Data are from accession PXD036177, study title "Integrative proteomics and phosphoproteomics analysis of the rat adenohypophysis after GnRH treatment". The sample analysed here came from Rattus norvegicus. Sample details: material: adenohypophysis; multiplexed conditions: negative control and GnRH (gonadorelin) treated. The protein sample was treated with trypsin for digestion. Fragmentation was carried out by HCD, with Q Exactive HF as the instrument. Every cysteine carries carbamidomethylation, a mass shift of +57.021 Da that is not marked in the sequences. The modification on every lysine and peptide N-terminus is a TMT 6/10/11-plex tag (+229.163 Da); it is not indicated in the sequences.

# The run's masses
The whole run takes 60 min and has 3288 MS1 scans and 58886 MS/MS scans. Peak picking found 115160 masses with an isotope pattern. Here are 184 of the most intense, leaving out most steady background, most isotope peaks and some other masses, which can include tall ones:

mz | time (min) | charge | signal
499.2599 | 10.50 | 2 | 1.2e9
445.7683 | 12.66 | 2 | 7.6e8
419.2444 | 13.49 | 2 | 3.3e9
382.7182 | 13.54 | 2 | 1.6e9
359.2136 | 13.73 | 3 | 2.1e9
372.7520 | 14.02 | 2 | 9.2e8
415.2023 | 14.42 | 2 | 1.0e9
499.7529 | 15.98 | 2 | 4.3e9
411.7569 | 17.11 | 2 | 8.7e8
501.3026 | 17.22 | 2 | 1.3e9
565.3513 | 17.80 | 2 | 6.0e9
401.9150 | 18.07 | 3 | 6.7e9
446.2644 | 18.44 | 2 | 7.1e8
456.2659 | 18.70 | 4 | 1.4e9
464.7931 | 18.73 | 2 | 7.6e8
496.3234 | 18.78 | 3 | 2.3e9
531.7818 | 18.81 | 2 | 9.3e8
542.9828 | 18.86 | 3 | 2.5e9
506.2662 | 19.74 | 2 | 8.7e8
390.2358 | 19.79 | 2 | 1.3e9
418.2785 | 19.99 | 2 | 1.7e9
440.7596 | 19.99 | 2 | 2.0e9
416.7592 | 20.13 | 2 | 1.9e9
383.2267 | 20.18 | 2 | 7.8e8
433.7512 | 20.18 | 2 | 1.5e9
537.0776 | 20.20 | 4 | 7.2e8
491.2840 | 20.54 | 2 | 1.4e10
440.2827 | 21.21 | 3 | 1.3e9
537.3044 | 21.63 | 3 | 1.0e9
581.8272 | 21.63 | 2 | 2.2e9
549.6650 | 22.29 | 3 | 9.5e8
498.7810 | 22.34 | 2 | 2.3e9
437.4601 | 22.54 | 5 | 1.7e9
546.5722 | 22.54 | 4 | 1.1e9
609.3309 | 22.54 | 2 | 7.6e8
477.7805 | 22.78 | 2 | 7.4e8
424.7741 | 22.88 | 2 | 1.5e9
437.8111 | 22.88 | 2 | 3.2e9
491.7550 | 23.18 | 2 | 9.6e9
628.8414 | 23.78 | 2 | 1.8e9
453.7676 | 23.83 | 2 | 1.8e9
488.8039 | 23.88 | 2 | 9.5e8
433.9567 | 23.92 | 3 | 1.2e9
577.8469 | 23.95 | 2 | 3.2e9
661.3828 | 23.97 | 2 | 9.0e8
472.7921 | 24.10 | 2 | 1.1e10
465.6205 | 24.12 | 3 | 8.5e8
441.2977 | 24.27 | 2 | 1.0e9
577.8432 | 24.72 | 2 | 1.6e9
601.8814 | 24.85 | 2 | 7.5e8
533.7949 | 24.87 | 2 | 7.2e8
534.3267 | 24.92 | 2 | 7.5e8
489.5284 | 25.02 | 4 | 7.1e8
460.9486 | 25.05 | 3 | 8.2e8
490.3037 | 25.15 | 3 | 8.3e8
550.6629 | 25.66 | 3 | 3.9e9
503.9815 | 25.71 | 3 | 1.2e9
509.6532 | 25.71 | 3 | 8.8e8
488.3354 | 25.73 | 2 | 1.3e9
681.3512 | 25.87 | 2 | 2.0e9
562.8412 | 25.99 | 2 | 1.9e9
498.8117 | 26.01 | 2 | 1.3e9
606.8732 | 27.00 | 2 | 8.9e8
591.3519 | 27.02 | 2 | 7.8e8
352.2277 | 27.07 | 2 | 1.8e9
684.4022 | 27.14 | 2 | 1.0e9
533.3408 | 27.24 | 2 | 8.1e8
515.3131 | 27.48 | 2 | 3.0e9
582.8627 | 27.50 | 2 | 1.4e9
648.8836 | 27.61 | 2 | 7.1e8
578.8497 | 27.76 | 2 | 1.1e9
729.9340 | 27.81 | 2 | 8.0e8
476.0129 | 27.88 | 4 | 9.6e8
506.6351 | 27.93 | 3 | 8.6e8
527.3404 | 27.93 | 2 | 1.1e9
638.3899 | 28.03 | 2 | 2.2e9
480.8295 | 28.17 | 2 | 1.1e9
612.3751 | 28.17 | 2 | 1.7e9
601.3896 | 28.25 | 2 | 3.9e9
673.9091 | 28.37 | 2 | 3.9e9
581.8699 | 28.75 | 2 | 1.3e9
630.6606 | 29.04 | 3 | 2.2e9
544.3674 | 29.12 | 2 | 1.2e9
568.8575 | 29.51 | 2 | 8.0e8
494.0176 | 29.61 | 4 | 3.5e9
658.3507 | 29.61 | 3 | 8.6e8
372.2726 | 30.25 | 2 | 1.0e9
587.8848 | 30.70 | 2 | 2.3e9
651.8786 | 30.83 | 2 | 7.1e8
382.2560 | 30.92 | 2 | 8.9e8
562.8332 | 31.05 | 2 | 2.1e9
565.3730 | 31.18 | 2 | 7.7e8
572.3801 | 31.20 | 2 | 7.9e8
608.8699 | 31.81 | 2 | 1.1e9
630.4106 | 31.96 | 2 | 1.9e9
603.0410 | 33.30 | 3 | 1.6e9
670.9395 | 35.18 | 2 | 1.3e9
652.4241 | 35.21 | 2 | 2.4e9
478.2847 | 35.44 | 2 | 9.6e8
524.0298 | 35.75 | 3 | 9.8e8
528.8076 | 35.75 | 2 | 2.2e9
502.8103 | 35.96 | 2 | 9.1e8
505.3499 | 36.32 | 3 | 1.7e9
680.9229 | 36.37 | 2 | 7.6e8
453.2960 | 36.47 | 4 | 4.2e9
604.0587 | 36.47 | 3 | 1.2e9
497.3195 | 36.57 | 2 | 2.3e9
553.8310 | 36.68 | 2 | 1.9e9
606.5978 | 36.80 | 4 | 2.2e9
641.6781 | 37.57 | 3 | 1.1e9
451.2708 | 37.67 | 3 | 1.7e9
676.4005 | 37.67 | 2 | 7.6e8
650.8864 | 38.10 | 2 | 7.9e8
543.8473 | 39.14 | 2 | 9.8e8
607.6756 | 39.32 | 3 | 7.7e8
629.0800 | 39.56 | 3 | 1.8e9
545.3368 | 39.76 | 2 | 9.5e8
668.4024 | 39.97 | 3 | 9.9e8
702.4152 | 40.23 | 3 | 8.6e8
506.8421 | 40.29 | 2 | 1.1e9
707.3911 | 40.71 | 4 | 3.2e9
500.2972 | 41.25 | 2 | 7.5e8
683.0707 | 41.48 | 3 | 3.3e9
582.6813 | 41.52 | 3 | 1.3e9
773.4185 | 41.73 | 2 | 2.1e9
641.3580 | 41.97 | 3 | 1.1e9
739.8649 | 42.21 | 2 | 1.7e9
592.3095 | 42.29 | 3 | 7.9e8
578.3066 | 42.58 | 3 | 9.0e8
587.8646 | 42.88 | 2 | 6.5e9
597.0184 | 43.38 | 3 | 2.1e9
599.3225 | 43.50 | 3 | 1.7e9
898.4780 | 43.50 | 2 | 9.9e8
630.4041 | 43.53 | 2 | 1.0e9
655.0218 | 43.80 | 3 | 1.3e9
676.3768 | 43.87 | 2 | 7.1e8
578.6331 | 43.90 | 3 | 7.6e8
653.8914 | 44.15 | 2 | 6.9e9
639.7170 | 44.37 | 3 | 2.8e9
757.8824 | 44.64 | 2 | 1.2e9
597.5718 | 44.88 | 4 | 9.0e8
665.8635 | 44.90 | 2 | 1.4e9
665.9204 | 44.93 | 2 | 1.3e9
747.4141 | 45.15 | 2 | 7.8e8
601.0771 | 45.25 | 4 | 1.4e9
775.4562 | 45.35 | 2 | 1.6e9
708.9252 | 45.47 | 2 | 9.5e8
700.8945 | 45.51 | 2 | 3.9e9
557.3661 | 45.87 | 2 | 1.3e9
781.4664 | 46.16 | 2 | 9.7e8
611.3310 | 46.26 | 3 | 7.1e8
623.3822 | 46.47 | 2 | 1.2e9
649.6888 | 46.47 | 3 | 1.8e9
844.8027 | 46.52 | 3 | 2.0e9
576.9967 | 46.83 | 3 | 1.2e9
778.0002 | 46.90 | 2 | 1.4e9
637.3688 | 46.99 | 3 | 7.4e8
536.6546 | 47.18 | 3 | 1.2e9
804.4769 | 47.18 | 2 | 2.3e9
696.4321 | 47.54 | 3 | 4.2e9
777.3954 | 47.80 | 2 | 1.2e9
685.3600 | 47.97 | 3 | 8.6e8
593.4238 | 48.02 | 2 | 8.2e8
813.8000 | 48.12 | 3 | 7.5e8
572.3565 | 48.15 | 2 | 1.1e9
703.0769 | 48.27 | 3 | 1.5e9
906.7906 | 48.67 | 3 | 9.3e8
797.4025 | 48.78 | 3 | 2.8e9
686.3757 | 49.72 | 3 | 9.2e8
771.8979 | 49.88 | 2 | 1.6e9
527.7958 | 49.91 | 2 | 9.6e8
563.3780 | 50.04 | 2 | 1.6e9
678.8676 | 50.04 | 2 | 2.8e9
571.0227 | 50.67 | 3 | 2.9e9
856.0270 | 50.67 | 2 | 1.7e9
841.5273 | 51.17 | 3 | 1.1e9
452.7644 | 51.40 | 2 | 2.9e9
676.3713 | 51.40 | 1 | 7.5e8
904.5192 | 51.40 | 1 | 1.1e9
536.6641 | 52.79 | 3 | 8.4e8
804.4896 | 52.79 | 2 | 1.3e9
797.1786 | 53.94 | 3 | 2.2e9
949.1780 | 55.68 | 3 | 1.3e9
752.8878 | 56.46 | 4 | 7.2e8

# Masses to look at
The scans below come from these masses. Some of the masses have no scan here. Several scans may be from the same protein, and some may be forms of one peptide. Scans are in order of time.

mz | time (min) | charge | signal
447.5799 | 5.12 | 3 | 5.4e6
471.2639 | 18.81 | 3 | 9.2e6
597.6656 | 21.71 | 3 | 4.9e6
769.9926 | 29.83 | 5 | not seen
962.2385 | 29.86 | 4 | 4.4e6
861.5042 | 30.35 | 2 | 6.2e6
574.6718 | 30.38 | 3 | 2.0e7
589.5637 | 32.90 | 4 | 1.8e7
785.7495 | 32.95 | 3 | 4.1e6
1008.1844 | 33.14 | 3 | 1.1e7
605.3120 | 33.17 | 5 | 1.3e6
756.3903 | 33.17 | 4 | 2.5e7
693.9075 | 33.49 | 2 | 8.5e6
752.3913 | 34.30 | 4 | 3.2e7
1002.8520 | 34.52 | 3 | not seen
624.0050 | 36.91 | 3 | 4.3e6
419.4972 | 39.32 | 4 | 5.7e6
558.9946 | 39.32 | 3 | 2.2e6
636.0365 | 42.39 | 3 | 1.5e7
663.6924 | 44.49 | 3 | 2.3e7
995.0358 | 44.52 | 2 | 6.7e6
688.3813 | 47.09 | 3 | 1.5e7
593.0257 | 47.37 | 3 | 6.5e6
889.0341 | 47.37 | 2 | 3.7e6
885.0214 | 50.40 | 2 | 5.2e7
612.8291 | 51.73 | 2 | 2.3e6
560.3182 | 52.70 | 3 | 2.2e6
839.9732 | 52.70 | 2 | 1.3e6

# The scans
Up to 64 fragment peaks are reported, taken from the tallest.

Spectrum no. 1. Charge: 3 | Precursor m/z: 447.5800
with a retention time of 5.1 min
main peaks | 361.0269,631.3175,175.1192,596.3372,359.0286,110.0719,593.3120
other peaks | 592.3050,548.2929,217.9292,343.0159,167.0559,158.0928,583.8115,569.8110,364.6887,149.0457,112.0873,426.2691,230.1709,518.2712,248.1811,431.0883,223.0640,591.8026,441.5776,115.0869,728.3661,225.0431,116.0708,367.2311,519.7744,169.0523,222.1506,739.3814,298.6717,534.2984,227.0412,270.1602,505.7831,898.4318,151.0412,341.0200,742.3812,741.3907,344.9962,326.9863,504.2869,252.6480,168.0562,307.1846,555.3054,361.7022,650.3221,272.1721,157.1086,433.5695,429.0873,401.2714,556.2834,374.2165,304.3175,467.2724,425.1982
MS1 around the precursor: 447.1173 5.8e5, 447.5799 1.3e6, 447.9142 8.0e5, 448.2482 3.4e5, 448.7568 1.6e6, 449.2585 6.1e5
Top candidate: GRP(ox)GPP(ox)GSAGAR (confidence 0.75)
What each peak is: 631.32 (y_7), 175.12 (y_1), 596.34 (b_4-NH3), 548.29 (b_10++), 158.09 (y_1-NH3), 583.81 (b_11++), 364.69 (y_8++), 112.09 (imm. R-NH3), 426.27 (b_2-NH3), 230.17 (intact tag), 518.27 (y_6), 441.58 (precursor-H2O+++), 728.37 (y_8), 519.77 (b_9++), 222.15 (b_2++), 298.67 (b_4-NH3++), 270.16 (b_3-NH3++), 898.43 (y_10), 307.18 (b_4++), 157.11 (y_1-H2O), 374.22 (y_4)

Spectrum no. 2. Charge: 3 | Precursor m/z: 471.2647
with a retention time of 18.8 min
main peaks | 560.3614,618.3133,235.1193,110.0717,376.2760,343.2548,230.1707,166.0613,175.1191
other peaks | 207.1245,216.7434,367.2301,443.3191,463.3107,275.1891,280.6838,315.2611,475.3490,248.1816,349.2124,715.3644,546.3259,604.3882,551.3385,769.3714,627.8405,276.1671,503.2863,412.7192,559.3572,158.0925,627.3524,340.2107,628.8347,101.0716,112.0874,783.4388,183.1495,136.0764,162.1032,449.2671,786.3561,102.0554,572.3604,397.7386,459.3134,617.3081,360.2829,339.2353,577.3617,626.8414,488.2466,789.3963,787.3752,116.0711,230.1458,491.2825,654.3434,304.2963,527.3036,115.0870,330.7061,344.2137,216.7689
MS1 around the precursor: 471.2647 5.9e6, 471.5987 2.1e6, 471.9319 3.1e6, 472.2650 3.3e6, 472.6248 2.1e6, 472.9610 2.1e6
Top candidate: LCDPHPSK (confidence 0.99)
What each peak is: 560.36 (y_3), 618.31 (b_3), 235.12 (int PH), 110.07 (imm. H), 376.28 (y_1), 343.25 (b_1), 230.17 (intact tag), 207.12 (int PH-CO), 463.31 (y_2), 280.68 (y_3++), 315.26 (a_1), 349.21 (y_4++), 715.36 (b_4), 503.29 (b_2), 340.21 (y_4-H2O++), 397.74 (y_5++)

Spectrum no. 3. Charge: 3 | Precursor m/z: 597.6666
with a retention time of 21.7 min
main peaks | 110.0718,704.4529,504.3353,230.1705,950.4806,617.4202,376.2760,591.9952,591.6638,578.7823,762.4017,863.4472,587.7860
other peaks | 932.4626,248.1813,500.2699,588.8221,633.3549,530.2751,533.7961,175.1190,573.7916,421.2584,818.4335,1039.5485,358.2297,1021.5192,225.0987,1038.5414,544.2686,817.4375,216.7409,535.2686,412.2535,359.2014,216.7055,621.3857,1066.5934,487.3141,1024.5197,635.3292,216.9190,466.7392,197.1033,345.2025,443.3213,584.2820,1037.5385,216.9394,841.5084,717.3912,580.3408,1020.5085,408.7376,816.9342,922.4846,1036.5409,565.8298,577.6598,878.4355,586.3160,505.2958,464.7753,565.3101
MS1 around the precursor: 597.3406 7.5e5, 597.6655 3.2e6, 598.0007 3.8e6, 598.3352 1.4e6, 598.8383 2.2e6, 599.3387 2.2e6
Top candidate: QFQETSHSIQK (confidence 0.99)
What each peak is: 110.07 (imm. H), 704.45 (y_4), 504.34 (y_2), 230.17 (intact tag), 950.48 (b_6), 617.42 (y_3), 376.28 (y_1), 592.00 (precursor-NH3+++), 591.66 (precursor-H2O+++), 578.78 (b_8-H2O++), 762.40 (b_4), 863.45 (b_5), 587.79 (b_8++), 932.46 (b_6-H2O), 633.35 (b_3), 421.26 (y_5++), 358.23 (b_1), 225.10 (int SH), 544.27 (b_7++), 535.27 (b_7-H2O++), 412.25 (y_5-H2O++), 487.31 (y_2-NH3), 635.33 (b_9-H2O++), 197.10 (int SH-CO), 841.51 (y_5), 717.39 (y_10++), 922.48 (a_6), 505.30 (b_2), 464.78 (y_6++)

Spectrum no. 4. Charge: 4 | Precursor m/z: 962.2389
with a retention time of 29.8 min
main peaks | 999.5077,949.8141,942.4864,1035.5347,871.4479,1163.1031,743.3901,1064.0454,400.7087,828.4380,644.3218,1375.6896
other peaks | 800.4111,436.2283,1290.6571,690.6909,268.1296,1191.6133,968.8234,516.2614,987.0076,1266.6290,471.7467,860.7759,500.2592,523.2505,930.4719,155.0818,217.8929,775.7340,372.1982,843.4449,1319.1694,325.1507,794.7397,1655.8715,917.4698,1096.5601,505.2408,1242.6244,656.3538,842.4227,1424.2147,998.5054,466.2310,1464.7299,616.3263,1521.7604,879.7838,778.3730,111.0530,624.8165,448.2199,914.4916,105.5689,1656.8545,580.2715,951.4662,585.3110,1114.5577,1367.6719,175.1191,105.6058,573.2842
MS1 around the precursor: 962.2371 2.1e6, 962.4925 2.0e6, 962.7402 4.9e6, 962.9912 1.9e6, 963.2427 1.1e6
Top candidate: no reliable match

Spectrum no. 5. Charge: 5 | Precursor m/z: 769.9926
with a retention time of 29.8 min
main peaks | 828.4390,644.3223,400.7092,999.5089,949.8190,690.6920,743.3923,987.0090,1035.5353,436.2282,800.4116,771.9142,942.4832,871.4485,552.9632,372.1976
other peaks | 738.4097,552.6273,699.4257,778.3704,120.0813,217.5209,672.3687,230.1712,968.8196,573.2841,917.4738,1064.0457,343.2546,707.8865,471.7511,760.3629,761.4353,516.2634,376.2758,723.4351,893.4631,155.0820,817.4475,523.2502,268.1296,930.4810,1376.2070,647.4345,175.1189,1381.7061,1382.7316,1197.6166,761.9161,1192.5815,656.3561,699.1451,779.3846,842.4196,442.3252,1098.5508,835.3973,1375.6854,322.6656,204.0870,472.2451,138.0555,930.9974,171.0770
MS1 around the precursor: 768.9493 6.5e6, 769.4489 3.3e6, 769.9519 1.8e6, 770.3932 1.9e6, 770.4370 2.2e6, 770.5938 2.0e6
Top candidate: not identified

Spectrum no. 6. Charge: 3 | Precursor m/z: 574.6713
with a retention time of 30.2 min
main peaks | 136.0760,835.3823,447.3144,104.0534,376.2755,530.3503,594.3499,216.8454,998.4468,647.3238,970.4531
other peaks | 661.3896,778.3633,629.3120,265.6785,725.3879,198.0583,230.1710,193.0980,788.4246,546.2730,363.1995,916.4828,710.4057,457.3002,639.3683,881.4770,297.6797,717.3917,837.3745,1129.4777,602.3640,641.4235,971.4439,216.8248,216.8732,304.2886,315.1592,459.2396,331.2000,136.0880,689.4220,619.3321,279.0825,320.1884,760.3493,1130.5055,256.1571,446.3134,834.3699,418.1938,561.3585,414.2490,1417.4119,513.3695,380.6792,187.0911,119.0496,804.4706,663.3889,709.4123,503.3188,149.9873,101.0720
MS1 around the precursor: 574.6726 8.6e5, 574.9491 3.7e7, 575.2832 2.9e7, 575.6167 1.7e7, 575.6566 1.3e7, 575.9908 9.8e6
Top candidate: IVAQYTQQNAK (confidence 0.98)
What each peak is: 136.08 (imm. Y), 447.31 (y_2), 376.28 (y_1), 230.17 (intact tag), 641.42 (b_4), 689.42 (y_4), 561.36 (y_3), 513.37 (b_3), 804.47 (b_5), 101.07 (imm. Q)
Likely also present: DNSTMGYMM(ox)AK, 3+, precursor 574.95. Ions: 459.24 (b_2), 546.27 (b_3), 594.35 (y_3), 647.32 (b_4), 725.39 (y_4), 778.36 (b_5), 835.38 (b_6), 998.45 (b_7)

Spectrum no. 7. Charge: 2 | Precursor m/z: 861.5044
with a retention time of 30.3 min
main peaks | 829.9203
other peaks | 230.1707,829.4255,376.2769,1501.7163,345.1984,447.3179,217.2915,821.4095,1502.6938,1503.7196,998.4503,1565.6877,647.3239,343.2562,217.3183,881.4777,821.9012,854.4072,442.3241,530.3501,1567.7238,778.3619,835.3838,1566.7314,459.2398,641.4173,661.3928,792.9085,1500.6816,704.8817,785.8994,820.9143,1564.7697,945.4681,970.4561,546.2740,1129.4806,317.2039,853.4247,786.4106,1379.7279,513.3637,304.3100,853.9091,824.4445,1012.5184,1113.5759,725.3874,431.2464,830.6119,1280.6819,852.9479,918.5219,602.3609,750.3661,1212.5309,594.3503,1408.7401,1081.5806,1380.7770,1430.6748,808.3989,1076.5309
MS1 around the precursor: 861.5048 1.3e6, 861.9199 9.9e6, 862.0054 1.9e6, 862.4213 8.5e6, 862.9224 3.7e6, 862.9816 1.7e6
The same neutral mass as scan 6, in a different charge state and at about the same time. The peaks in common include that scan's b_3, b_4, y_1 and y_2.
Top candidate: IVAQYTQQNAK (confidence 0.90)
What each peak is: 230.17 (intact tag), 376.28 (y_1), 447.32 (y_2), 343.26 (b_1), 442.32 (b_2), 641.42 (b_4), 1379.73 (y_10), 513.36 (b_3), 1280.68 (y_9), 918.52 (y_6), 1081.58 (y_7)

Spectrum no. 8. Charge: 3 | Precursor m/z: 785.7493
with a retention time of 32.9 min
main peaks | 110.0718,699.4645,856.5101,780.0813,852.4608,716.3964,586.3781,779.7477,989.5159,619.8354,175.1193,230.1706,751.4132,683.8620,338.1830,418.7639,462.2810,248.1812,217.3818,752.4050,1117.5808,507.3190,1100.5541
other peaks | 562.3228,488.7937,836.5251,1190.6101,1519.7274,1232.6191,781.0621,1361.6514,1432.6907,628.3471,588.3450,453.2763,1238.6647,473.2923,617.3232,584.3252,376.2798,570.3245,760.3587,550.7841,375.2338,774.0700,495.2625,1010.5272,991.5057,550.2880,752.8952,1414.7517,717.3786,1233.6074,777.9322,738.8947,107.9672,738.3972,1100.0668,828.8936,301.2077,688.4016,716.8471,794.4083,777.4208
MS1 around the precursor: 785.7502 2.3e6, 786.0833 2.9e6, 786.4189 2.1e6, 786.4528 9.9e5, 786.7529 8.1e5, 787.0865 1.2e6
Top candidate: ATALLHSAEDQHTYNVTVR (confidence 0.99)
What each peak is: 110.07 (imm. H), 699.46 (b_5), 780.08 (precursor-NH3+++), 852.46 (y_7), 586.38 (b_4), 779.75 (precursor-H2O+++), 989.52 (y_8), 619.84 (b_10++), 175.12 (y_1), 230.17 (intact tag), 751.41 (y_6), 683.86 (b_11++), 338.18 (int LHS), 418.76 (b_6++), 462.28 (b_7++), 752.41 (b_12++), 1117.58 (y_9), 1100.55 (y_9-NH3), 562.32 (b_9++), 488.79 (b_8-H2O++), 836.53 (b_6), 1519.73 (y_13), 1232.62 (y_10), 1361.65 (y_11), 1432.69 (y_12), 588.35 (y_5), 453.28 (b_7-H2O++), 1238.66 (b_10), 473.29 (b_3), 760.36 (y_13++), 550.78 (y_9-NH3++), 375.23 (y_3), 495.26 (y_8++), 550.29 (y_9-H2O++), 828.89 (y_14++), 301.21 (b_1), 716.85 (y_12++), 794.41 (b_13-NH3++)

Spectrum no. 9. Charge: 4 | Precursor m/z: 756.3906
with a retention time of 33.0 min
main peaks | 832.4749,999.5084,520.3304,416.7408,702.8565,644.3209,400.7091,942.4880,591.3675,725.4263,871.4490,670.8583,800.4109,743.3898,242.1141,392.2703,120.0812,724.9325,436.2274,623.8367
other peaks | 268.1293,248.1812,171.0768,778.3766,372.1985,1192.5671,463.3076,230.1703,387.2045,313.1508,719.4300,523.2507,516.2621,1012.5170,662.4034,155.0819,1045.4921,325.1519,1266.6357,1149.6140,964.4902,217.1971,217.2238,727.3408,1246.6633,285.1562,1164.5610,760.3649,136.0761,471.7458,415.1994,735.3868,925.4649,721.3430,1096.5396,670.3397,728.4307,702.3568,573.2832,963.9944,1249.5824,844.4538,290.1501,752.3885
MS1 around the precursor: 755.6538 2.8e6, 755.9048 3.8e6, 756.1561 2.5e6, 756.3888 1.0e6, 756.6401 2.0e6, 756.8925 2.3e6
Top candidate: unassigned

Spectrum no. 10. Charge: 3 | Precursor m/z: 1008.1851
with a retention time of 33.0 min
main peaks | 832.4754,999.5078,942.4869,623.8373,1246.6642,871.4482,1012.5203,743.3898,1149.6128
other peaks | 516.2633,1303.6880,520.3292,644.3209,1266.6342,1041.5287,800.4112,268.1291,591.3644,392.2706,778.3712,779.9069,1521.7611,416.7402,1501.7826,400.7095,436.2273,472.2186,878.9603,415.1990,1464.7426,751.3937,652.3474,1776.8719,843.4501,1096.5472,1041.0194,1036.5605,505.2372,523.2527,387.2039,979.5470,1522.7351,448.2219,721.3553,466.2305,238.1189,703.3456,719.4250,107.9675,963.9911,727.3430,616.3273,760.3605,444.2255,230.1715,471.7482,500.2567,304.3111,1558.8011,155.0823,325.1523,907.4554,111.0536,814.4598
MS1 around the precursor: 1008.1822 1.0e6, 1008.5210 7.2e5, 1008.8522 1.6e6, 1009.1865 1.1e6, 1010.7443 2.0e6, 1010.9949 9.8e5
Top candidate: no confident match

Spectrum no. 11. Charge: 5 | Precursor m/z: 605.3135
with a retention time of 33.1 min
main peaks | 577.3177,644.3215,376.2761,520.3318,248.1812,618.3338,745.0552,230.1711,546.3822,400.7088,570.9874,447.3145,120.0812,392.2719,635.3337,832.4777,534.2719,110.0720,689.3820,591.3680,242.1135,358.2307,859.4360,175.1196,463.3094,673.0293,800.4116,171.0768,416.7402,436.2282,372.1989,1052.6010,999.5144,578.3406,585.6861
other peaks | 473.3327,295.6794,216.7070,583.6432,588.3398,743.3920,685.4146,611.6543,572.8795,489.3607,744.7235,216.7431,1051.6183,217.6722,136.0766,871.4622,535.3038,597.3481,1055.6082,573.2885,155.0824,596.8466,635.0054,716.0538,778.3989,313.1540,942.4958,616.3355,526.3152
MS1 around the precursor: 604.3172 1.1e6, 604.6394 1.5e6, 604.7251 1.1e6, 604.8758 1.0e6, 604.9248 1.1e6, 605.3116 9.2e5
Top candidate: no reliable match

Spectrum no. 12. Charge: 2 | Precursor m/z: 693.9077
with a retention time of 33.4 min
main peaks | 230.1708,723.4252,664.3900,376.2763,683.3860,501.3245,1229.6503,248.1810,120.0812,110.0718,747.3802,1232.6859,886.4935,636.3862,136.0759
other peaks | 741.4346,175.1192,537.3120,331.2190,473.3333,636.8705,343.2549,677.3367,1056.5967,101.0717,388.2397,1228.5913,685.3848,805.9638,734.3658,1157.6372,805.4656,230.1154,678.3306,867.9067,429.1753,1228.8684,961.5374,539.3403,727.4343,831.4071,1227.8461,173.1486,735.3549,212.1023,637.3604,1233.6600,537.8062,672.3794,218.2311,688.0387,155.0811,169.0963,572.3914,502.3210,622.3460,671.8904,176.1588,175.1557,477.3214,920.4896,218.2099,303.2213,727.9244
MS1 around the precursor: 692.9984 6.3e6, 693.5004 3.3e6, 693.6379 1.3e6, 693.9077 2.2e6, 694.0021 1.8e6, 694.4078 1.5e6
Top candidate: TGLYPSYK (confidence 0.99)
What each peak is: 230.17 (intact tag), 723.43 (y_4), 664.39 (b_4), 376.28 (y_1), 501.32 (b_3), 886.49 (y_5), 136.08 (imm. Y), 331.22 (b_1), 473.33 (a_3), 1056.60 (y_7), 388.24 (b_2), 539.34 (y_2), 303.22 (a_1)

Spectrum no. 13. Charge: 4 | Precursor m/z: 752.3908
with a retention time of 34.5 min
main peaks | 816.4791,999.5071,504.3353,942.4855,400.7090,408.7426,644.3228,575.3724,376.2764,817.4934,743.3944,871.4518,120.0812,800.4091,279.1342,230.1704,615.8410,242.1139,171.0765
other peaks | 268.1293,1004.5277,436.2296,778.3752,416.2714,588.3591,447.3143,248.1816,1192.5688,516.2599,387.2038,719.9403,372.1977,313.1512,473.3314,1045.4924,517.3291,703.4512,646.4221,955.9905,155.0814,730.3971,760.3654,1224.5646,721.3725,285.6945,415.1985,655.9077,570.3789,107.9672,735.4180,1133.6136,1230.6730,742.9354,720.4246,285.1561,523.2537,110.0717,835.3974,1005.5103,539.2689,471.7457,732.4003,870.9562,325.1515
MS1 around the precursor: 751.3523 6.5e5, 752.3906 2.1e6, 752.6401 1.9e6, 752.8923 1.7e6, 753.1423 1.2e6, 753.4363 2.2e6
Top candidate: GNDGAVGAAGPP(ox)GPTGPTGPP(ox)GFP(ox)GAAGAK (confidence 0.65)
What each peak is: 816.48 (y_7), 999.51 (b_10), 504.34 (y_3), 942.49 (b_9), 408.74 (y_7++), 644.32 (b_5), 575.37 (y_4), 376.28 (y_1), 743.39 (b_6), 871.45 (b_8), 120.08 (imm. F), 800.41 (b_7), 230.17 (intact tag), 615.84 (y_11++), 242.11 (int P(ox)GA), 171.08 (int P(ox)G), 268.13 (int GPP(ox)), 1004.53 (y_20++), 447.31 (y_2), 1192.57 (b_12-NH3), 516.26 (b_3), 313.15 (int GPTG), 955.99 (y_19++), 155.08 (int GP), 415.20 (int PP(ox)GF), 1133.61 (y_10), 1230.67 (y_11), 285.16 (int GAVG), 523.25 (int PP(ox)GPTG), 870.96 (y_17++), 325.15 (int GPP(ox)G)

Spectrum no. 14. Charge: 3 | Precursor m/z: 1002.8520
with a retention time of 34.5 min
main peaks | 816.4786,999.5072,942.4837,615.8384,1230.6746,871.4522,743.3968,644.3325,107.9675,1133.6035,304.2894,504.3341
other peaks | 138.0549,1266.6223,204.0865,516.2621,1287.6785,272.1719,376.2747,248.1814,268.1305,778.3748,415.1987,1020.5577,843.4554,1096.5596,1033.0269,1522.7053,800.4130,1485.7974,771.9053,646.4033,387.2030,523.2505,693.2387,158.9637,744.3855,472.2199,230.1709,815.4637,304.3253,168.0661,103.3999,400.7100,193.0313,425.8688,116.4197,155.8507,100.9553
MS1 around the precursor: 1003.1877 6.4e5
Top candidate: GNDGAVGAAGPP(ox)GPTGPTGPP(ox)GFP(ox)GAAGAK (confidence 0.70)
What each peak is: 816.48 (y_7), 999.51 (b_10), 942.48 (b_9), 615.84 (y_11++), 1230.67 (y_11), 871.45 (b_8), 743.40 (b_6), 644.33 (b_5), 1133.60 (y_10), 504.33 (y_3), 1266.62 (b_13), 516.26 (b_3), 1287.68 (y_12), 376.27 (y_1), 268.13 (int GPP(ox)), 415.20 (int PP(ox)GF), 1020.56 (y_9), 843.46 (a_8), 1096.56 (b_11), 1033.03 (y_21++), 800.41 (b_7), 1485.80 (y_14), 771.91 (y_15++), 646.40 (y_5), 523.25 (int PP(ox)GPTG), 230.17 (intact tag)

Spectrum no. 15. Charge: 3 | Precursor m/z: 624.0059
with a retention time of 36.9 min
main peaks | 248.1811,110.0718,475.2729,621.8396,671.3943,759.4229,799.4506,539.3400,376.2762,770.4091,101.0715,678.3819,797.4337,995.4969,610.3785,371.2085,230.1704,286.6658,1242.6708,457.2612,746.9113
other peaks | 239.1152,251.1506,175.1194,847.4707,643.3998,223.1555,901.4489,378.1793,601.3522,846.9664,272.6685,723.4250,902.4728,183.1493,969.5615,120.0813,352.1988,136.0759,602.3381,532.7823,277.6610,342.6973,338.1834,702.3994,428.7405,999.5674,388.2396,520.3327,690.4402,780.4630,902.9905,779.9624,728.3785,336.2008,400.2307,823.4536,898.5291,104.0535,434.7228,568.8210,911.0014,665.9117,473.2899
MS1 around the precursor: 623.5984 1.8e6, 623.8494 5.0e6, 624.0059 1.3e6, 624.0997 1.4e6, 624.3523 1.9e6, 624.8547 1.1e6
Top candidate: TAAQTGPLMCAYK (confidence 0.99)
What each peak is: 759.42 (b_6), 539.34 (y_2), 376.28 (y_1), 770.41 (y_4), 101.07 (imm. Q), 610.38 (y_3), 230.17 (intact tag), 901.45 (y_5), 601.35 (b_4), 969.56 (b_8), 136.08 (imm. Y), 702.40 (b_5), 104.05 (imm. M), 473.29 (b_3)

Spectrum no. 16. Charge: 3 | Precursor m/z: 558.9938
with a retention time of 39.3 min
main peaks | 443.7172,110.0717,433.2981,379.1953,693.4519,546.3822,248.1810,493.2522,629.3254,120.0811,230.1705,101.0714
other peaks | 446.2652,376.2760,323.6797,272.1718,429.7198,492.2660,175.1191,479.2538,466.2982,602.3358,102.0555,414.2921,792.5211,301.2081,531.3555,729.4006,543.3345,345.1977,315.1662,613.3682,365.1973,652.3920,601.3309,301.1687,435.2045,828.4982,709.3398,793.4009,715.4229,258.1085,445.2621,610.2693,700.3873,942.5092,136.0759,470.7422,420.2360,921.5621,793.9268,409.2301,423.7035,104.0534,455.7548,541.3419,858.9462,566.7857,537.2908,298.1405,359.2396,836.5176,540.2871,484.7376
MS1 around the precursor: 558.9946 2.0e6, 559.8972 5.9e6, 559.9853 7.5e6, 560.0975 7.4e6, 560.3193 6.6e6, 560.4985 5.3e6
Top candidate: VHFPEALGHVALR (confidence 0.99)
What each peak is: 110.07 (imm. H), 120.08 (imm. F), 230.17 (intact tag), 175.12 (y_1), 466.30 (b_2), 102.06 (imm. E), 613.37 (b_3), 652.39 (y_6), 420.24 (b_5++), 455.75 (b_6++), 359.24 (y_3), 836.52 (y_8)
Likely also present: DFHQEVFLGK, 3+, precursor 559.99. Ions: 376.28 (y_1), 433.30 (y_2), 492.27 (b_2), 546.38 (y_3), 629.33 (b_3), 693.45 (y_4), 792.52 (y_5), 921.56 (y_6)

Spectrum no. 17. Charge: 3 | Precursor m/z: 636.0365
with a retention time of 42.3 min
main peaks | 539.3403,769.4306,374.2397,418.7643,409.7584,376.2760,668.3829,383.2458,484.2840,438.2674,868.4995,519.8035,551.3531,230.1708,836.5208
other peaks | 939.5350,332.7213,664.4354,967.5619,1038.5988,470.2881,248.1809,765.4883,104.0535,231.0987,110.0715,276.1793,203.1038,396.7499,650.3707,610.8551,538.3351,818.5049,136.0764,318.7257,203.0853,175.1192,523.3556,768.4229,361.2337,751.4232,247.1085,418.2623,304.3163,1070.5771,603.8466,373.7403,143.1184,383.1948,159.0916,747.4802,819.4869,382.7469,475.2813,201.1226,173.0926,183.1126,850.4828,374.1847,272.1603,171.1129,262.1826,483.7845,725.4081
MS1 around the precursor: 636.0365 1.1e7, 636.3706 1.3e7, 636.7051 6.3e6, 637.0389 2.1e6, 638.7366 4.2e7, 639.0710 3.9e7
Top candidate: AHILTAMAVTEYK (confidence 0.99)
What each peak is: 539.34 (y_2), 769.43 (y_4), 374.24 (b_5-H2O++), 418.76 (b_6++), 409.76 (b_6-H2O++), 376.28 (y_1), 668.38 (y_3), 383.25 (b_5++), 484.28 (b_7++), 438.27 (b_2), 868.50 (y_5), 519.80 (b_8++), 551.35 (b_3), 230.17 (intact tag), 836.52 (b_6), 939.54 (y_6), 332.72 (b_4++), 664.44 (b_4), 967.56 (b_7), 1038.60 (b_8), 765.49 (b_5), 104.05 (imm. M), 231.10 (int TE), 110.07 (imm. H), 276.18 (b_3++), 203.10 (int TE-CO), 650.37 (y_3-H2O), 610.86 (b_10-H2O++), 818.50 (b_6-H2O), 136.08 (imm. Y), 203.09 (int AM), 523.36 (a_3), 751.42 (y_4-H2O), 1070.58 (y_7), 143.12 (int AV-CO), 747.48 (b_5-H2O), 475.28 (b_7-H2O++), 201.12 (int VT), 173.09 (int TA), 183.11 (int VT-H2O), 850.48 (y_5-H2O), 272.16 (int AVT), 171.11 (int AV)

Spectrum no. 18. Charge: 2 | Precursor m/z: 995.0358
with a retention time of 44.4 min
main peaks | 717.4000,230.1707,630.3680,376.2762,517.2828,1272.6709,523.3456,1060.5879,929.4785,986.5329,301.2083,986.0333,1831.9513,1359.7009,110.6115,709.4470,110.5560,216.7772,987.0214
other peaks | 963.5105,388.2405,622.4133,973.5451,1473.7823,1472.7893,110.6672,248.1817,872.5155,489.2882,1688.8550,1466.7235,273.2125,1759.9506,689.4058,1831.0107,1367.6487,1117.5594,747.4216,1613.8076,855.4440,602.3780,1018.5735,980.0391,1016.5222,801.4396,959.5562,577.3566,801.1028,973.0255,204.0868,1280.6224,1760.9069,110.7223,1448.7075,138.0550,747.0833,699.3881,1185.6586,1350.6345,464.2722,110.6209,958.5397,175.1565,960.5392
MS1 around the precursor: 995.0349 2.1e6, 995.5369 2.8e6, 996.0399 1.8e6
Top candidate: ASELSPDSTYSVFK (confidence 0.99)
What each peak is: 717.40 (b_5), 230.17 (intact tag), 630.37 (b_4), 376.28 (y_1), 517.28 (b_3), 1272.67 (y_9), 523.35 (y_2), 1060.59 (y_7), 929.48 (b_7), 986.53 (precursor-H2O++ iso1), 301.21 (b_1), 986.03 (precursor-H2O++), 1359.70 (y_10), 709.45 (y_4), 388.24 (b_2), 622.41 (y_3), 1473.78 (y_11 iso1), 1472.79 (y_11), 872.52 (y_5), 489.29 (a_3), 1688.86 (y_13), 1466.72 (b_12), 273.21 (a_1), 689.41 (a_5), 1367.65 (b_11), 1117.56 (b_9), 1280.62 (b_10), 1448.71 (b_12-H2O), 699.39 (b_5-H2O)

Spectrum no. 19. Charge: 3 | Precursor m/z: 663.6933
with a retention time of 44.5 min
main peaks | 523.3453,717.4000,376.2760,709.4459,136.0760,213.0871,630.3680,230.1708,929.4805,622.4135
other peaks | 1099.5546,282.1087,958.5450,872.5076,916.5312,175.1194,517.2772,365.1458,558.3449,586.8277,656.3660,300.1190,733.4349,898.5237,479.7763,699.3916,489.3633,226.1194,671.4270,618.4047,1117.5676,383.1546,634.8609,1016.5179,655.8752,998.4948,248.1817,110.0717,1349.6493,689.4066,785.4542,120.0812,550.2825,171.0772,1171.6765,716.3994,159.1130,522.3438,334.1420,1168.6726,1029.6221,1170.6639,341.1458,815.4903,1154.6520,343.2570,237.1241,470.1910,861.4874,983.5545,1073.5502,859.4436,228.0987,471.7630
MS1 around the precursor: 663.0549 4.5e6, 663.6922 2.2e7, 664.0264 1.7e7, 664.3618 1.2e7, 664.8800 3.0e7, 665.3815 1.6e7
The same neutral mass as scan 18, in a different charge state and at about the same time. The peaks in common include scan 18's b_5, b_7, b_9, y_1, y_2, y_3, y_4 and y_5.
Top candidate: ASELSPDSTYSVFK (confidence 0.99)
What each peak is: 523.35 (y_2), 717.40 (b_5), 376.28 (y_1), 709.45 (y_4), 136.08 (imm. Y), 213.09 (int PD), 630.37 (b_4), 230.17 (intact tag), 929.48 (b_7), 622.41 (y_3), 1099.55 (b_9-H2O), 282.11 (int SPD-H2O), 872.51 (y_5), 300.12 (int SPD), 699.39 (b_5-H2O), 1117.57 (b_9), 1016.52 (b_8), 998.49 (b_8-H2O), 1349.65 (b_11-H2O), 689.41 (a_5), 120.08 (imm. F)
Likely also present: SQILSGTLPQDELK, 3+, precursor 663.05. Ions: 489.36 (y_2), 558.34 (b_3), 618.40 (y_3), 671.43 (b_4), 733.43 (y_4), 861.49 (y_5), 916.53 (b_7), 958.55 (y_6), 1029.62 (b_8)

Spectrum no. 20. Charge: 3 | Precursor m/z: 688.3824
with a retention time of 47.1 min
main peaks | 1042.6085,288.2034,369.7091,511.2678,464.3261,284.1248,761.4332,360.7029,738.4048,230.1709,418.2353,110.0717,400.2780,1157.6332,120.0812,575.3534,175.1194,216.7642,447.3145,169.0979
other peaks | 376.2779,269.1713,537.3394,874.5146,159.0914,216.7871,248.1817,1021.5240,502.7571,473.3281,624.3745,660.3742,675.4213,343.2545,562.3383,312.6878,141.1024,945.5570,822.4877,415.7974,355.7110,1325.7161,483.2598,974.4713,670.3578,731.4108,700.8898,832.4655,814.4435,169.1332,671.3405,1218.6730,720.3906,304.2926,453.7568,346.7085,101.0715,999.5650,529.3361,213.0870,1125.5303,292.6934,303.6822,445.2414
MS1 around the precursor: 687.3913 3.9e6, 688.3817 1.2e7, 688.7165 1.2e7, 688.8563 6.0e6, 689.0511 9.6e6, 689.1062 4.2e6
Top candidate: AVHSNPADPALWSLLSR (confidence 0.99)
What each peak is: 1042.61 (y_9), 369.71 (b_5++), 511.27 (b_8++), 284.12 (int PAD), 761.43 (y_6), 360.70 (b_5-H2O++), 738.40 (b_5), 230.17 (intact tag), 418.24 (b_6++), 110.07 (imm. H), 400.28 (b_2), 1157.63 (y_10), 575.35 (y_5), 175.12 (y_1), 169.10 (int PA), 269.17 (b_3++), 537.34 (b_3), 874.51 (y_7), 159.09 (imm. W), 1021.52 (b_8), 502.76 (b_8-NH3++), 624.37 (b_4), 312.69 (b_4++), 141.10 (int PA-CO), 945.56 (y_8), 1325.72 (y_12), 720.39 (y_13++), 453.76 (b_7++), 213.09 (int DP), 303.68 (b_4-H2O++), 445.24 (b_7-NH3++)
Likely also present: LWMATM(ox)QEDPVASSHFIDAK, 4+, precursor 688.61. Ions: 376.28 (y_1), 447.31 (y_2), 529.34 (b_2), 562.34 (y_3), 660.37 (b_3), 675.42 (y_4), 731.41 (b_4), 832.47 (b_5)

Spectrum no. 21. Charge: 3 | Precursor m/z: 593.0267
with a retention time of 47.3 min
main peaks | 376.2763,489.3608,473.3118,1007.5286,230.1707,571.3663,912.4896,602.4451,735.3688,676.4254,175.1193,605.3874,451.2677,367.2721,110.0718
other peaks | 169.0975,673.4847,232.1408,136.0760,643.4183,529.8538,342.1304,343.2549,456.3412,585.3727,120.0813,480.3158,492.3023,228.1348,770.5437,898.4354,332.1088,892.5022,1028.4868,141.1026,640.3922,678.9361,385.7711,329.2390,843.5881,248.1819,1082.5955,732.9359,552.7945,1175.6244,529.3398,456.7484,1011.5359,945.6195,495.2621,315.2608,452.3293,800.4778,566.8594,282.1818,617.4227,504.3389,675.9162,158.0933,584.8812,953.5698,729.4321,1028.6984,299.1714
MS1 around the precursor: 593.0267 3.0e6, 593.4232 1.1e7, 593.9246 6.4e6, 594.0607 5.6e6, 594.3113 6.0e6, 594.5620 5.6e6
Top candidate: VYLATDDPALLK (confidence 0.99)
What each peak is: 376.28 (y_1), 489.36 (y_2), 1007.53 (b_7), 230.17 (intact tag), 602.45 (y_3), 676.43 (b_4), 605.39 (b_3), 673.48 (y_4), 136.08 (imm. Y), 492.30 (b_2), 332.11 (int TDD), 892.50 (b_6), 385.77 (y_5++), 329.24 (b_1), 1175.62 (b_9), 282.18 (int PAL)

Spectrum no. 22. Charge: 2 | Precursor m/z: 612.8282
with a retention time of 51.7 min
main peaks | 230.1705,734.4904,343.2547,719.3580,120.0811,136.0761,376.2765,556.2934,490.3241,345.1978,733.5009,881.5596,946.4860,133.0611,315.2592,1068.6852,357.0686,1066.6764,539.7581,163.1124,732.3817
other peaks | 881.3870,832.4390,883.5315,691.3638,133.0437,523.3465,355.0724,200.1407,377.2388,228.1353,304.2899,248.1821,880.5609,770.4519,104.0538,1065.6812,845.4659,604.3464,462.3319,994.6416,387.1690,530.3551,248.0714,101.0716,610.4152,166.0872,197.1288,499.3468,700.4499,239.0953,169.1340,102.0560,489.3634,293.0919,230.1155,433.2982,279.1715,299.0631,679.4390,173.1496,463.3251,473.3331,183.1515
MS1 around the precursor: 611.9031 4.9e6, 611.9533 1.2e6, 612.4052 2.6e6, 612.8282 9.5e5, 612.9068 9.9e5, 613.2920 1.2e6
Top candidate: DPNYLNLF (confidence 0.99)
What each peak is: 230.17 (intact tag), 719.36 (b_4), 120.08 (imm. F), 136.08 (imm. Y), 556.29 (b_3), 345.20 (b_1), 946.49 (b_6), 832.44 (b_5), 691.36 (a_4), 166.09 (y_1), 279.17 (y_2)

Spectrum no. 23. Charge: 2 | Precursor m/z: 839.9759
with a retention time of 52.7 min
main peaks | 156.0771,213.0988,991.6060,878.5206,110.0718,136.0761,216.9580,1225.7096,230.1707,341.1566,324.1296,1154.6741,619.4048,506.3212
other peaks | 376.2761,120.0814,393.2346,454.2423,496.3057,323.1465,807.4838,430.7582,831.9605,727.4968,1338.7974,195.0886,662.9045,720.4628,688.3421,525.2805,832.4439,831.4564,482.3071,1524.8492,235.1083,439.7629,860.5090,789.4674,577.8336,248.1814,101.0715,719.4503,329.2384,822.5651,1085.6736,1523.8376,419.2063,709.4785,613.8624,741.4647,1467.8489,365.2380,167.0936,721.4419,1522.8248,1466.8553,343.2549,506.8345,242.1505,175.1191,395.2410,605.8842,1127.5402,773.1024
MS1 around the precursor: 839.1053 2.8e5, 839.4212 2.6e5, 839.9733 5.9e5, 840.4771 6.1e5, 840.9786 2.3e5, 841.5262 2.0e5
Top candidate: YLLTSAIYALQGH (confidence 0.99)
What each peak is: 156.08 (y_1), 213.10 (y_2), 991.61 (b_7), 878.52 (b_6), 110.07 (imm. H), 136.08 (imm. Y), 1225.71 (b_9), 230.17 (intact tag), 341.16 (y_3), 324.13 (y_3-NH3), 1154.67 (b_8), 619.40 (b_3), 506.32 (b_2), 393.23 (b_1), 454.24 (y_4), 323.15 (y_3-H2O), 807.48 (b_5), 831.96 (precursor-NH3++ iso1), 1338.80 (b_10), 195.09 (y_2-H2O), 688.34 (y_6), 525.28 (y_5), 831.46 (precursor-NH3++), 235.11 (int YA), 860.51 (b_6-H2O), 789.47 (b_5-H2O), 101.07 (imm. Q), 1467.85 (b_11 iso1), 365.24 (a_1), 1466.86 (b_11), 242.15 (int LQ)

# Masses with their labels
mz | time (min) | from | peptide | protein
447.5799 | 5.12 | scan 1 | GRP(ox)GPP(ox)GSAGAR (uncertain) | Col1a1, if the peptide is right
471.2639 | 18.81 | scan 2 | LCDPHPSK | Ube3a
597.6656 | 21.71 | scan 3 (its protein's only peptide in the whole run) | QFQETSHSIQK | Emilin2 (rests on one peptide)
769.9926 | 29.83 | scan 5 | unlabelled | -
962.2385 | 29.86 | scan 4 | unlabelled | -
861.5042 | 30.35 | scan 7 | IVAQYTQQNAK | Skic3
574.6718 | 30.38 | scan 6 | IVAQYTQQNAK | Skic3
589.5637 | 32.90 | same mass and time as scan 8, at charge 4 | ATALLHSAEDQHTYNVTVR | Skic3
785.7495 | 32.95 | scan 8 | ATALLHSAEDQHTYNVTVR | Skic3
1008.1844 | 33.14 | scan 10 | unlabelled | -
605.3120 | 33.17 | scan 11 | unlabelled | -
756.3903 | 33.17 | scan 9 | unlabelled | -
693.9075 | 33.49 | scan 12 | TGLYPSYK | Fut8
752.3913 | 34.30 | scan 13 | GNDGAVGAAGPP(ox)GPTGPTGPP(ox)GFP(ox)GAAGAK (uncertain) | Col1a1, if the peptide is right
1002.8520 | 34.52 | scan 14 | GNDGAVGAAGPP(ox)GPTGPTGPP(ox)GFP(ox)GAAGAK (uncertain) | Col1a1, if the peptide is right
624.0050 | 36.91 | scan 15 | TAAQTGPLMCAYK | Pitpnm1
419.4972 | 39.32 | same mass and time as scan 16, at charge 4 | VHFPEALGHVALR | Pitpnm1
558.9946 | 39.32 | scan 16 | VHFPEALGHVALR | Pitpnm1
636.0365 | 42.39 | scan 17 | AHILTAMAVTEYK | Skic3
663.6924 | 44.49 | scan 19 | ASELSPDSTYSVFK | Skic3
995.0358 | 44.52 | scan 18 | ASELSPDSTYSVFK | Skic3
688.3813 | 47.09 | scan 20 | AVHSNPADPALWSLLSR | Skic3
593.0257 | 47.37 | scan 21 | VYLATDDPALLK | Fut8
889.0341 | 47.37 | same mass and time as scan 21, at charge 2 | VYLATDDPALLK | Fut8
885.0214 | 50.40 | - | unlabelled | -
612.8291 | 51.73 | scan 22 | DPNYLNLF | Ube3a
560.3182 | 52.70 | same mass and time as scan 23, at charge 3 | YLLTSAIYALQGH | Skic3
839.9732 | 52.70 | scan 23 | YLLTSAIYALQGH | Skic3

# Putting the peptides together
- Scans 2 and 22: 2 peptides of Ubiquitin-protein ligase E3A (Ube3a, A0ABK0L068). These scans cover residues 80-87 and 273-280 of its 868 residues.
- Scans 6, 7, 8, 17, 18, 19, 20 and 23: 6 peptides of SKI3 subunit of superkiller complex (Skic3, D3ZL50). These scans cover residues 624-637, 1006-1024, 1088-1100, 1161-1173 and 1184-1211 of its 1563 residues.
- Scans 12 and 21: 2 peptides of Alpha-(1,6)-fucosyltransferase (Fut8, Q6EV76). These scans cover residues 404-415 and 550-557 of its 575 residues.
- Scans 15 and 16: 2 peptides of Membrane-associated phosphatidylinositol transfer protein 1 (Pitpnm1, Q5U2N3). These scans cover residues 179-191 and 466-478 of its 1242 residues.